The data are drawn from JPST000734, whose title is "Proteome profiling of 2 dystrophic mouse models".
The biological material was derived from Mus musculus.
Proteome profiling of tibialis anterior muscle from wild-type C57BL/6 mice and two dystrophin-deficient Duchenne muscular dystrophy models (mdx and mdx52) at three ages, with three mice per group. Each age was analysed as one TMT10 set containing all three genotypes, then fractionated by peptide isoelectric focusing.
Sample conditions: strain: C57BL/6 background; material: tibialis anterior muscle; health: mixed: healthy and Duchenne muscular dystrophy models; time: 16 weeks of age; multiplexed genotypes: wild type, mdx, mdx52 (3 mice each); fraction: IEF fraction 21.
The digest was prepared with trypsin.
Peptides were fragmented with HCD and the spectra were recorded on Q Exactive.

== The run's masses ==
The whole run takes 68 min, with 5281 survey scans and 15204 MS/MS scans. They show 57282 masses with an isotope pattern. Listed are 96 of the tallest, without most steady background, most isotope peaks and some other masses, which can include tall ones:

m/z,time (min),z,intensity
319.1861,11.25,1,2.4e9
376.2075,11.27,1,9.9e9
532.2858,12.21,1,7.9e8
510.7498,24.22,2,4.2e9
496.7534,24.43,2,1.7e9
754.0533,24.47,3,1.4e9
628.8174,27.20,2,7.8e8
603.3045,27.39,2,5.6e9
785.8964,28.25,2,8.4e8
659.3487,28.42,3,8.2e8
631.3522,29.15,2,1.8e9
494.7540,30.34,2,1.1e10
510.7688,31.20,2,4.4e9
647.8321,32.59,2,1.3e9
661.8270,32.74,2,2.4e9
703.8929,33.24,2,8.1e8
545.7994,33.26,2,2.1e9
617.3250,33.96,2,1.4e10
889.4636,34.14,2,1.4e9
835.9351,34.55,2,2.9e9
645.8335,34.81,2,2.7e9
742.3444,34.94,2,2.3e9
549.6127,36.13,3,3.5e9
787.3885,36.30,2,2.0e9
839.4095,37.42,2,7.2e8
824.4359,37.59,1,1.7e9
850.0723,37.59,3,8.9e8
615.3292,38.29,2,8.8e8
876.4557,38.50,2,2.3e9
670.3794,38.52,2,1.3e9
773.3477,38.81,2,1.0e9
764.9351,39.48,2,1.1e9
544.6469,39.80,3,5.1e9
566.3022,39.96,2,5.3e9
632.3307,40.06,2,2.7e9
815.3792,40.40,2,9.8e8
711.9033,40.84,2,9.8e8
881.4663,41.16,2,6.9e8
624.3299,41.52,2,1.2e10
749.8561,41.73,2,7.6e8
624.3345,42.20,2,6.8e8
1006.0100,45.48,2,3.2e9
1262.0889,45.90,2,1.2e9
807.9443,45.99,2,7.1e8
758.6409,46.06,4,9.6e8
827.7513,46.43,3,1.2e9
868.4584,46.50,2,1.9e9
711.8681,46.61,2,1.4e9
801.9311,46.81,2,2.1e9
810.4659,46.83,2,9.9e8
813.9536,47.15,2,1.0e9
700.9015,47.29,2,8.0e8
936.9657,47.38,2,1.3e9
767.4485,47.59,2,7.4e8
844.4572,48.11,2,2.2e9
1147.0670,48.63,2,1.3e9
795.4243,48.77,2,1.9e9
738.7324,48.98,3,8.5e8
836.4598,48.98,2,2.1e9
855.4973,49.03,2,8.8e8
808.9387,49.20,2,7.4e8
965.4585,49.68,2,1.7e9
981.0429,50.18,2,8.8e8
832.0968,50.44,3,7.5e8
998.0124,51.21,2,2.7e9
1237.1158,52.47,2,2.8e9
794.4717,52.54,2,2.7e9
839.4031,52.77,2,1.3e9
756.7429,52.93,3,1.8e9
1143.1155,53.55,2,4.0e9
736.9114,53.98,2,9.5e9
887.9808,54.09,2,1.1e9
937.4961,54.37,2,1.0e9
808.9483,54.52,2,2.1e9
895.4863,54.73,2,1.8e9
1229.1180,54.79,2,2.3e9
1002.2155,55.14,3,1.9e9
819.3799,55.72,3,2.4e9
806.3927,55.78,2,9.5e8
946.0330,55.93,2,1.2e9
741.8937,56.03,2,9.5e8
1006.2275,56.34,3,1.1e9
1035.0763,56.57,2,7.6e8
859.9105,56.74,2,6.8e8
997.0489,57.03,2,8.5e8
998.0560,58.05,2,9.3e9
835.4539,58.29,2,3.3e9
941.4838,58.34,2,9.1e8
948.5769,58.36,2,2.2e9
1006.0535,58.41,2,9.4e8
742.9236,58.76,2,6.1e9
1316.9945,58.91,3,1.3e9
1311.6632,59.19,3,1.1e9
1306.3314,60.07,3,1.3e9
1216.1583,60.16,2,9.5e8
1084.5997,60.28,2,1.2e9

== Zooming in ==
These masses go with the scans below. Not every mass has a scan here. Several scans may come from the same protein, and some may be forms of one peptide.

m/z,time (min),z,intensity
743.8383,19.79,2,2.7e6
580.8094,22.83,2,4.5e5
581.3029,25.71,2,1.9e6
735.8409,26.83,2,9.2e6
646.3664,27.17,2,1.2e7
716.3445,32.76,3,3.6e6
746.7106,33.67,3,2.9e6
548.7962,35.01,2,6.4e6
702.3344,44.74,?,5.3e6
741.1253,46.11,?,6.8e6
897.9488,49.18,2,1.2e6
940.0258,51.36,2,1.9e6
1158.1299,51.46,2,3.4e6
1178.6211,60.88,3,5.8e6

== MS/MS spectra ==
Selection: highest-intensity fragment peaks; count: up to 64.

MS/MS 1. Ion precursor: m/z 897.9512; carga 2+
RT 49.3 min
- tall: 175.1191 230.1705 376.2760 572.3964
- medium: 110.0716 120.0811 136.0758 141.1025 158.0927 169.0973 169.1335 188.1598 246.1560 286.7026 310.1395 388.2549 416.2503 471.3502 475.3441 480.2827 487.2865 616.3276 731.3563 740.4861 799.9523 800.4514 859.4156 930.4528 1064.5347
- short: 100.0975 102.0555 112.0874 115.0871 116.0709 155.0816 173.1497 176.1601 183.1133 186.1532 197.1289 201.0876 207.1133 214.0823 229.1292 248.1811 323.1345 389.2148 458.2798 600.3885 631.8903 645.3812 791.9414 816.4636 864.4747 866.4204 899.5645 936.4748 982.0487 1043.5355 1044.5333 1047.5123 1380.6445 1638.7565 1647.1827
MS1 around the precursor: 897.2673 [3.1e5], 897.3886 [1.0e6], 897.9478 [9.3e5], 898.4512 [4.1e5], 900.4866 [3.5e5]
Match: (+229.16)-WAEDQALYAEE(+14.02)AR (85%)
From: Synemin (Synm, Q70IV5)
Assigned peaks: Imm-E (102.0555) | Imm-R-NH3 (112.0874) | Imm-Y (136.0758) | y1-NH3 (158.0927) | y1 (175.1191) | y2-NH3 (229.1292) | tag ion (230.1705) | y2 (246.1560) | a1 (388.2549) | y3 (389.2148) | b1 (416.2503) | b2 (487.2865) | b3 (616.3276) | b4 (731.3563) | b5 (859.4156) | b6 (930.4528) | y8 (936.4748) | b7 (1043.5355) | b7 13C (1044.5333) | y9-NH3 (1047.5123) | y9 (1064.5347)

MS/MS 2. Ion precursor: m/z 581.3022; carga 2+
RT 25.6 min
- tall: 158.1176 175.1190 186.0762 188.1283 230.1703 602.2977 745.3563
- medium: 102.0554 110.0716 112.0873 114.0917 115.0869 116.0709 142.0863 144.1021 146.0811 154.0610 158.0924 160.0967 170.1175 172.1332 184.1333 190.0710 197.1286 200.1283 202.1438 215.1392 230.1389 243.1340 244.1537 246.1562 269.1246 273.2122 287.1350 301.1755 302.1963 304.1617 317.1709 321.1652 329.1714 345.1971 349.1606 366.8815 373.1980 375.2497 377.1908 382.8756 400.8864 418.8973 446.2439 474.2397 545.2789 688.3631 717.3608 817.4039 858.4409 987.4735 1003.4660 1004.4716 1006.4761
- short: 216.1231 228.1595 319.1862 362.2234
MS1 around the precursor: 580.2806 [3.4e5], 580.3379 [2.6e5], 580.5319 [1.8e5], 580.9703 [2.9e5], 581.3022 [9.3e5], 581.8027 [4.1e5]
Match: (+229.16)-DEAGE(+14.02)IER (90%)
From: Synemin (Synm, Q70IV5)
Assigned peaks: Imm-E (102.0554) | Imm-R-NH3 (112.0873) | y1-NH3 (158.0924) | y1 (175.1190) | tag ion (230.1703) | y2-NH3 (287.1350) | y2 (304.1617) | b1 (345.1971) | a2 (446.2439) | b2 (474.2397) | b3 (545.2789) | b4 (602.2977) | y6 (688.3631) | a5 (717.3608) | b5 (745.3563) | y7 (817.4039) | b6 (858.4409)

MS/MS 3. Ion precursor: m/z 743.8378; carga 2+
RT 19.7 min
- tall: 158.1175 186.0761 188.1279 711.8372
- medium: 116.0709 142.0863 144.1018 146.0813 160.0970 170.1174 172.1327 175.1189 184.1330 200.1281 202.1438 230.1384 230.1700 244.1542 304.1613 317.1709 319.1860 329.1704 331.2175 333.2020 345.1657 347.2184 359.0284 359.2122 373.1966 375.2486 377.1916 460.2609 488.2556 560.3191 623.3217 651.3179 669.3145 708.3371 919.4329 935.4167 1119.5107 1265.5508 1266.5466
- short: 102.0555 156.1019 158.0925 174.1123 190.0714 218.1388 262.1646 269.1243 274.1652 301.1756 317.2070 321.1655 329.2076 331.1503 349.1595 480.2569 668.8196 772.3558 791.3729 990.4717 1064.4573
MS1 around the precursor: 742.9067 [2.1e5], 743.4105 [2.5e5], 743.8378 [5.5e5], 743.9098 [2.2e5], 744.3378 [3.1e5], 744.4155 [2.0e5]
Match: (+229.16)-EEYGM(+15.99)QAEER (99%)
From: Synemin (Synm, Q70IV5)
Assigned peaks: Imm-E (102.0555) | y1-NH3 (158.0925) | y1 (175.1189) | tag ion (230.1700) | y2 (304.1613) | a1 (331.2175) | b1 (359.2122) | a2 (460.2609) | b2 (488.2556) | a3 (623.3217) | b3 (651.3179) | b4 (708.3371) | prec-CH4SO^2 (711.8372) | y7-CH4SO (772.3558) | b5-CH4SO (791.3729) | b6-CH4SO (919.4329) | y8-CH4SO (935.4167) | b7-CH4SO (990.4717) | y9-CH4SO (1064.4573) | b8-CH4SO (1119.5107)

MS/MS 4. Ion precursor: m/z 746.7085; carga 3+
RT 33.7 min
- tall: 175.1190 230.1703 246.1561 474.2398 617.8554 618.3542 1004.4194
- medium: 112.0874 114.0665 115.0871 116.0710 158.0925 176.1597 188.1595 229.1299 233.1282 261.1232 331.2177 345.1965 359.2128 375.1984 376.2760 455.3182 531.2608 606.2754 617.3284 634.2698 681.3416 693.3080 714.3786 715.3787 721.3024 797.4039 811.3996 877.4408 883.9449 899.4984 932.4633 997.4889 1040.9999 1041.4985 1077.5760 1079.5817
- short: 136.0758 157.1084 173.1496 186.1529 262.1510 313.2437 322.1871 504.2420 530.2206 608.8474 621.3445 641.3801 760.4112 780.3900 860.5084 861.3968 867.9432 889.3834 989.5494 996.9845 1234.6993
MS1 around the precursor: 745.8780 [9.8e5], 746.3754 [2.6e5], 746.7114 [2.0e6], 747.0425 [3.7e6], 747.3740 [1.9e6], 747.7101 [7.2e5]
Match: (+229.16)-EDC(+57.02)SPADK(+229.16)PYIEEAR (99%)
From: Carboxymethylenebutenolidase homolog (Cmbl, Q8R1G2)
Assigned peaks: Imm-R-NH3 (112.0874) | Imm-Y (136.0758) | y1-H2O (157.1084) | y1-NH3 (158.0925) | y1 (175.1190) | y2-NH3 (229.1299) | tag ion (230.1703) | int. PY-CO (233.1282) | y2 (246.1561) | int. PY (261.1232) | a1 (331.2177) | b1 (359.2128) | y3 (375.1984) | int. K(+229.16)P (455.3182) | b2 (474.2398) | y4 (504.2420) | a3 (606.2754) | y8-H2O^2 (608.8474) | y5 (617.3284) | y8^2 (617.8554) | y8^2 13C (618.3542) | b3 (634.2698) | int. PADK(+229.16) (641.3801) | b8^2 (681.3416) | a4 (693.3080) | b4 (721.3024) | y6 (780.3900) | b10^2 (811.3996) | b11^2 (867.9432) | y7 (877.4408) | b12^2 (932.4633) | b13^2 (996.9845) | b13^2 13C (997.4889) | b7 (1004.4194) | y8 (1234.6993)

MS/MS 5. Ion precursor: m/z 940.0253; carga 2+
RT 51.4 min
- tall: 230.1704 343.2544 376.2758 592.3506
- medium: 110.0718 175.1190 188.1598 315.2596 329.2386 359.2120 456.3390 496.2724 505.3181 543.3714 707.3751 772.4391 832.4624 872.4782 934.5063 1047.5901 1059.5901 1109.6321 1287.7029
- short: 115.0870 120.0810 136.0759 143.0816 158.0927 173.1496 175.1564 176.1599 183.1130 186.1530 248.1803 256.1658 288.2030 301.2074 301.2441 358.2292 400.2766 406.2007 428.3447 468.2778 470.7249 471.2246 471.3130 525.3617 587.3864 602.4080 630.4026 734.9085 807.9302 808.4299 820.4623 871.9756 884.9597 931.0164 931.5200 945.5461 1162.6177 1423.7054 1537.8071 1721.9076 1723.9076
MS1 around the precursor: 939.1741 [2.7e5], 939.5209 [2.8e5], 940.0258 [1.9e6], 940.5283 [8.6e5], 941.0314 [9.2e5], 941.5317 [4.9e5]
Match: (+229.16)-LLSSSDLNIDSEK(+229.16) (99%)
From: Kelch-like protein 8 (Klhl8, P59280)
Assigned peaks: tag ion (230.1704) | a1 (315.2596) | b1 (343.2544) | y1 (376.2758) | a2 (428.3447) | b2 (456.3390) | y2 (505.3181) | b3-H2O (525.3617) | b3 (543.3714) | y3 (592.3506) | a4 (602.4080) | b4 (630.4026) | y4 (707.3751) | y5 (820.4623) | b6 (832.4624) | prec-H2O^2 (931.0164) | prec-NH3^2 (931.5200) | y6 (934.5063) | b7 (945.5461) | y7 (1047.5901) | b8 (1059.5901) | y8 (1162.6177) | b10 (1287.7029) | y11 (1423.7054)

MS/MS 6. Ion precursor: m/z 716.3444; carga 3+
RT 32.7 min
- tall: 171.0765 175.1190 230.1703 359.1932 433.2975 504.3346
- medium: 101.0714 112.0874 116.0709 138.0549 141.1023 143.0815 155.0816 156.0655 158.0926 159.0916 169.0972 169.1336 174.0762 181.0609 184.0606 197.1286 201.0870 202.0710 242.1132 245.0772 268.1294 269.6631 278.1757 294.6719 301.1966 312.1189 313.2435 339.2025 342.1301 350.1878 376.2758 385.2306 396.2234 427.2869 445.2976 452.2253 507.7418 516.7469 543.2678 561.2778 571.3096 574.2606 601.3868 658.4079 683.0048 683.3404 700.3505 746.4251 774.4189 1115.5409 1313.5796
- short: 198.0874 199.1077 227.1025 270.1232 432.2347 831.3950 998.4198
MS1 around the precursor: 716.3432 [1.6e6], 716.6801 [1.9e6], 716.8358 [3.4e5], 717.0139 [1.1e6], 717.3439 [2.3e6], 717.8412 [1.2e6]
Match: (+229.16)-TQSK(+100.02)PEDEADEWARR (90%)
From: LIM domain-binding protein 3 (Ldb3, Q9JKS4)
Assigned peaks: Imm-Q (101.0714) | Imm-R-NH3 (112.0874) | y1-NH3 (158.0926) | Imm-W (159.0916) | y1 (175.1190) | tag ion (230.1703) | y4^2 (294.6719) | int. PED (342.1301) | y5-H2O^2 (350.1878) | y5^2 (359.1932) | y3-NH3 (385.2306) | y7^2 (452.2253) | y8-H2O^2 (507.7418) | y8^2 (516.7469) | int. EWAR (543.2678) | y4-NH3 (571.3096) | y9^2 (574.2606) | y5-NH3 (700.3505) | a4 (746.4251) | b4 (774.4189) | b7 (1115.5409)

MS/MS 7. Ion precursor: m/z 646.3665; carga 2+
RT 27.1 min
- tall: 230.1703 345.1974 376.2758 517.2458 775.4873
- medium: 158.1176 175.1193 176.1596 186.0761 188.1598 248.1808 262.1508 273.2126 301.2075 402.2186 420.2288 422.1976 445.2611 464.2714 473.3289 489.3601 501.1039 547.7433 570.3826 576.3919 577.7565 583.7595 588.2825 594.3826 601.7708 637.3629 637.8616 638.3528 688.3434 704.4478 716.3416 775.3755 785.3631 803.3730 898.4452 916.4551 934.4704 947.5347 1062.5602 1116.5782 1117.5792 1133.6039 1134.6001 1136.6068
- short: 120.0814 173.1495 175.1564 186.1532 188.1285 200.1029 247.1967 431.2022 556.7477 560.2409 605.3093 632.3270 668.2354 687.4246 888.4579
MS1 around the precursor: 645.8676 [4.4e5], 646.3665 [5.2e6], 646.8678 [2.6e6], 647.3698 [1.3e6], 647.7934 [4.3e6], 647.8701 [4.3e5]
Match: (+229.16)-DGDAQSLK(+229.16) (99%)
From: Ubiquitin carboxyl-terminal hydrolase 15 (Usp15, Q8R5H1)
Assigned peaks: int. AQ (200.1029) | tag ion (230.1703) | b1 (345.1974) | y1 (376.2758) | b2 (402.2186) | y2 (489.3601) | b3 (517.2458) | y3 (576.3919) | b4 (588.2825) | prec-H2O^2 (637.3629) | prec-H2O^2 13C (637.8616) | y4-NH3 (687.4246) | a5 (688.3434) | y4 (704.4478) | b5 (716.3416) | a6 (775.3755) | y5 (775.4873) | b6-H2O (785.3631) | b6 (803.3730) | a7 (888.4579) | b7-H2O (898.4452) | b7 (916.4551) | y7 (947.5347)

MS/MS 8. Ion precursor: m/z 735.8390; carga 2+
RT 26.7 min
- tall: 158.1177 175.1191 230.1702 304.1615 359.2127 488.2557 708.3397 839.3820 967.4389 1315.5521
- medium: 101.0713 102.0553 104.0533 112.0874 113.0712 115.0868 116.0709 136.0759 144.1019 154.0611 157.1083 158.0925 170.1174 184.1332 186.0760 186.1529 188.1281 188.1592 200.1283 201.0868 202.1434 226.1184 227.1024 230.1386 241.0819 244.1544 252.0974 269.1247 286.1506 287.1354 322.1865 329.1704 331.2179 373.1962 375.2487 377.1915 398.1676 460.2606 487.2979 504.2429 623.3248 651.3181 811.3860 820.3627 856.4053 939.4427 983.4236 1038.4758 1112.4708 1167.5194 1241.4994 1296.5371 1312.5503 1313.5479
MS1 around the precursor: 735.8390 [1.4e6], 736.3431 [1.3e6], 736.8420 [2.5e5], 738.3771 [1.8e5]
Against scan 3, this peptide measures about 16.00 Da lighter. Recurring here: scan 3's b1, b2, b3, b4, y1 and y2.
Match: (+229.16)-EEYGMQAEER (99%)
From: Synemin (Synm, Q70IV5)
Assigned peaks: Imm-Q (101.0713) | Imm-E (102.0553) | Imm-M (104.0533) | Imm-R-NH3 (112.0874) | Imm-Y (136.0759) | y1-H2O (157.1083) | y1-NH3 (158.0925) | y1 (175.1191) | int. AE (201.0868) | tag ion (230.1702) | y2-H2O (286.1506) | y2-NH3 (287.1354) | y2 (304.1615) | a1 (331.2179) | b1 (359.2127) | a2 (460.2606) | b2 (488.2557) | y4 (504.2429) | a3 (623.3248) | b3 (651.3181) | b4 (708.3397) | a5 (811.3860) | y7 (820.3627) | b5 (839.3820) | a6 (939.4427) | b6 (967.4389) | y8 (983.4236) | b7 (1038.4758) | y9 (1112.4708) | b8 (1167.5194)

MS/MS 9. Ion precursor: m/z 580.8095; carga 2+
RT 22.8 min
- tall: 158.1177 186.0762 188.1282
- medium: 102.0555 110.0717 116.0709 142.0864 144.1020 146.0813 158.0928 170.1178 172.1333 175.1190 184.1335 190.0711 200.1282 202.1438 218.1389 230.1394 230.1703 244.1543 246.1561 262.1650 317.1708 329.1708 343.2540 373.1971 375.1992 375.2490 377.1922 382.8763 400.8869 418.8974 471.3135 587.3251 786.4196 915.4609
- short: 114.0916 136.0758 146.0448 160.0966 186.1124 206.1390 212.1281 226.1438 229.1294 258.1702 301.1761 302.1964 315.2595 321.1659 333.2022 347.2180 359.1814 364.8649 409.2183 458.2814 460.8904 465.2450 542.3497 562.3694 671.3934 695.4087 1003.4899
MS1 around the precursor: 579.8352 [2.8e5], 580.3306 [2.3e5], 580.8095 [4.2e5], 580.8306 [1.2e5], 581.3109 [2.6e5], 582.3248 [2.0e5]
Match: (+229.16)-LQAEDEAR (99%)
From: Synemin (Synm, Q70IV5)
Assigned peaks: Imm-E (102.0555) | y1-NH3 (158.0928) | y1 (175.1190) | y2-NH3 (229.1294) | tag ion (230.1703) | y2 (246.1561) | a1 (315.2595) | b1 (343.2540) | y3 (375.1992) | b2 (471.3135) | b3 (542.3497) | b4 (671.3934) | b5 (786.4196) | b6 (915.4609)

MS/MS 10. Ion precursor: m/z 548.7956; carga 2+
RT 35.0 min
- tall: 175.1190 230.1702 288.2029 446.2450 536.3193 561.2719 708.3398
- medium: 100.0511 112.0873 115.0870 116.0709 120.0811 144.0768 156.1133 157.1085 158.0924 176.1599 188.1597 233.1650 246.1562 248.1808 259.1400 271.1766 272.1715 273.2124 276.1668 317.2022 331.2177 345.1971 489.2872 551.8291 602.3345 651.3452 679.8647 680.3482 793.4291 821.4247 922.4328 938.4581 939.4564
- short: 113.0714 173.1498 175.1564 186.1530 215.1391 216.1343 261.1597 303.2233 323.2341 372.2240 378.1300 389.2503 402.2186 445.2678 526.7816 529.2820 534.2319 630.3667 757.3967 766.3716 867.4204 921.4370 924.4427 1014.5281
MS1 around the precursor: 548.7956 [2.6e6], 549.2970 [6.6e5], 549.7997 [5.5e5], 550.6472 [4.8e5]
Match: (+229.16)-TDDFITR (99%)
From: Zinc finger TRAF-type-containing protein 1 (Zftraf1, P0DW87)
Assigned peaks: Imm-R-NH3 (112.0873) | Imm-F (120.0811) | y1-H2O (157.1085) | y1-NH3 (158.0924) | y1 (175.1190) | int. IT (215.1391) | tag ion (230.1702) | int. FI-CO (233.1650) | y2-NH3 (259.1400) | int. FI (261.1597) | y2 (276.1668) | a1 (303.2233) | b1 (331.2177) | y3-NH3 (372.2240) | int. DDF (378.1300) | y3 (389.2503) | b2 (446.2450) | y4 (536.3193) | b3 (561.2719) | y5 (651.3452) | a4 (680.3482) | b4 (708.3398) | y6 (766.3716) | a5 (793.4291) | b5 (821.4247)

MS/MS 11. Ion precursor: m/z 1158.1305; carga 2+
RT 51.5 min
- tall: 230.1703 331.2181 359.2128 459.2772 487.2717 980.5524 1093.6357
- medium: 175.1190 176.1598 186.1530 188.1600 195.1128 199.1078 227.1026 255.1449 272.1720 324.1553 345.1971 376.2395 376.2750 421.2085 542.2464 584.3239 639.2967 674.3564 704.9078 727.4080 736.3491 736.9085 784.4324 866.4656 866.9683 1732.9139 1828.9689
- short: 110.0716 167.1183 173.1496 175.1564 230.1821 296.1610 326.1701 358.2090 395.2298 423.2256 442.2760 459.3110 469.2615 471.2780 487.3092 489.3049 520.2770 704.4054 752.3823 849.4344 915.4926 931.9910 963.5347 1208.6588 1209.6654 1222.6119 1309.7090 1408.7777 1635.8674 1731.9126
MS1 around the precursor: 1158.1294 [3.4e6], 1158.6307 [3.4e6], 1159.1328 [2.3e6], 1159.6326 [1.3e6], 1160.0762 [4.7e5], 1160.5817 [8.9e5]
Match: (+229.16)-EQPPPEVTDIPVGPSTGLPR (99%)
From: Beta-taxilin (Txlnb, Q8VBT1)
Assigned peaks: int. PP-CO (167.1183) | y1 (175.1190) | int. PP (195.1128) | int. PE-CO (199.1078) | int. PE (227.1026) | tag ion (230.1703) | y2-NH3 (255.1449) | y2 (272.1720) | int. PPE (324.1553) | int. PEV (326.1701) | a1 (331.2181) | b1 (359.2128) | int. PPPE (421.2085) | int. PPEV (423.2256) | y4 (442.2760) | a2 (459.2772) | b2-H2O (469.2615) | b2 (487.2717) | int. PPPEV (520.2770) | int. PEVTD (542.2464) | b3 (584.3239) | int. PPEVTD (639.2967) | y7 (727.4080) | y8 (784.4324) | y17^2 (866.4656) | y17^2 13C (866.9683) | y10-NH3 (963.5347) | y10 (980.5524) | y11 (1093.6357) | y12 (1208.6588) | y12 13C (1209.6654) | b9 (1222.6119) | y13 (1309.7090) | y14 (1408.7777) | y17 (1731.9126) | y18 (1828.9689)

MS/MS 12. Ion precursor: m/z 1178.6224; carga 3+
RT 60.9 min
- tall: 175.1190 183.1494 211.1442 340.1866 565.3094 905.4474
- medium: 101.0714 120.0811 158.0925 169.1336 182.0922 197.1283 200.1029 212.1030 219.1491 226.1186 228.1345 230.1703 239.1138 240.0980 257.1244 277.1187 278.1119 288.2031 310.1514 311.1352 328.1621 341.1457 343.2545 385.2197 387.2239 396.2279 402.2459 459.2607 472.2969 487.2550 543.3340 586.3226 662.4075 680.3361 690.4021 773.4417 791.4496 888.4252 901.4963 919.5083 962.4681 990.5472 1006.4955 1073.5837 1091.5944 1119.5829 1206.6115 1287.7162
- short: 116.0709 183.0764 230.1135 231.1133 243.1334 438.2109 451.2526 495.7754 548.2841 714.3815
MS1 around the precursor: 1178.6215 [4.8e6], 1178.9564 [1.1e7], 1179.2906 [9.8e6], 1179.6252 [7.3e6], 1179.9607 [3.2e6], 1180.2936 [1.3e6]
Match: (+229.16)-LEAFTQATPVPLEFVQQAQSLTPQDYNLR (99%)
From: Protein PRRC1 (Prrc1, Q3UPH1)
Assigned peaks: Imm-Q (101.0714) | Imm-F (120.0811) | y1-NH3 (158.0925) | int. PV-CO (169.1336) | y1 (175.1190) | int. PL-CO (183.1494) | int. PV (197.1283) | int. QA (200.1029) | int. PL (211.1442) | int. TQ-H2O (212.1030) | int. PQ (226.1186) | int. VQ (228.1345) | int. TQ (230.1135) | tag ion (230.1703) | int. LE (243.1334) | int. QQ (257.1244) | int. EF (277.1187) | int. YN (278.1119) | y2 (288.2031) | int. QQA (328.1621) | int. PLE (340.1866) | int. PQD (341.1457) | b1 (343.2545) | y3-NH3 (385.2197) | y3 (402.2459) | b2 (472.2969) | int. PLEF (487.2550) | b3 (543.3340) | y4-NH3 (548.2841) | y4 (565.3094) | int. PLEFV (586.3226) | a4 (662.4075) | y5 (680.3361) | b4 (690.4021) | int. PLEFVQ (714.3815) | b5-H2O (773.4417) | b5 (791.4496) | y7-NH3 (888.4252) | b6-H2O (901.4963) | y7 (905.4474) | b6 (919.5083) | b7 (990.5472) | y8 (1006.4955) | b8-H2O (1073.5837) | b8 (1091.5944) | y9 (1119.5829) | y10 (1206.6115) | b10 (1287.7162)

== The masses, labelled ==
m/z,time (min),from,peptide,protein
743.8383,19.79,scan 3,(+229.16)-EEYGM(+15.99)QAEER,Synm
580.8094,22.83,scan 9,(+229.16)-LQAEDEAR,Synm
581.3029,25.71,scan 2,(+229.16)-DEAGE(+14.02)IER,Synm
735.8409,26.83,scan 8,(+229.16)-EEYGMQAEER,Synm
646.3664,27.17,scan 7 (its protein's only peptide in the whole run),(+229.16)-DGDAQSLK(+229.16),Usp15 (rests on one peptide)
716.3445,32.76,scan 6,(+229.16)-TQSK(+100.02)PEDEADEWARR,Ldb3
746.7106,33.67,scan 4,(+229.16)-EDC(+57.02)SPADK(+229.16)PYIEEAR,Cmbl
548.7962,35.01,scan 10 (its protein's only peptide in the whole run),(+229.16)-TDDFITR,Zftraf1 (rests on one peptide)
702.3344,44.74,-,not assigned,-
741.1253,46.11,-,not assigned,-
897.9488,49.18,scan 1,(+229.16)-WAEDQALYAEE(+14.02)AR,Synm
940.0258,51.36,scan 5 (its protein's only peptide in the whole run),(+229.16)-LLSSSDLNIDSEK(+229.16),Klhl8 (rests on one peptide)
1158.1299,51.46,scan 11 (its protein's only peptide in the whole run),(+229.16)-EQPPPEVTDIPVGPSTGLPR,Txlnb (rests on one peptide)
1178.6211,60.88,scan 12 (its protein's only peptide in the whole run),(+229.16)-LEAFTQATPVPLEFVQQAQSLTPQDYNLR,Prrc1 (rests on one peptide)

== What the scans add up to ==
- Scans 1, 2, 3, 8 and 9: 4 peptides of Synemin (Synm, Q70IV5). These scans cover residues 53-65, 221-228, 260-269 and 1022-1029 of its 1561 residues.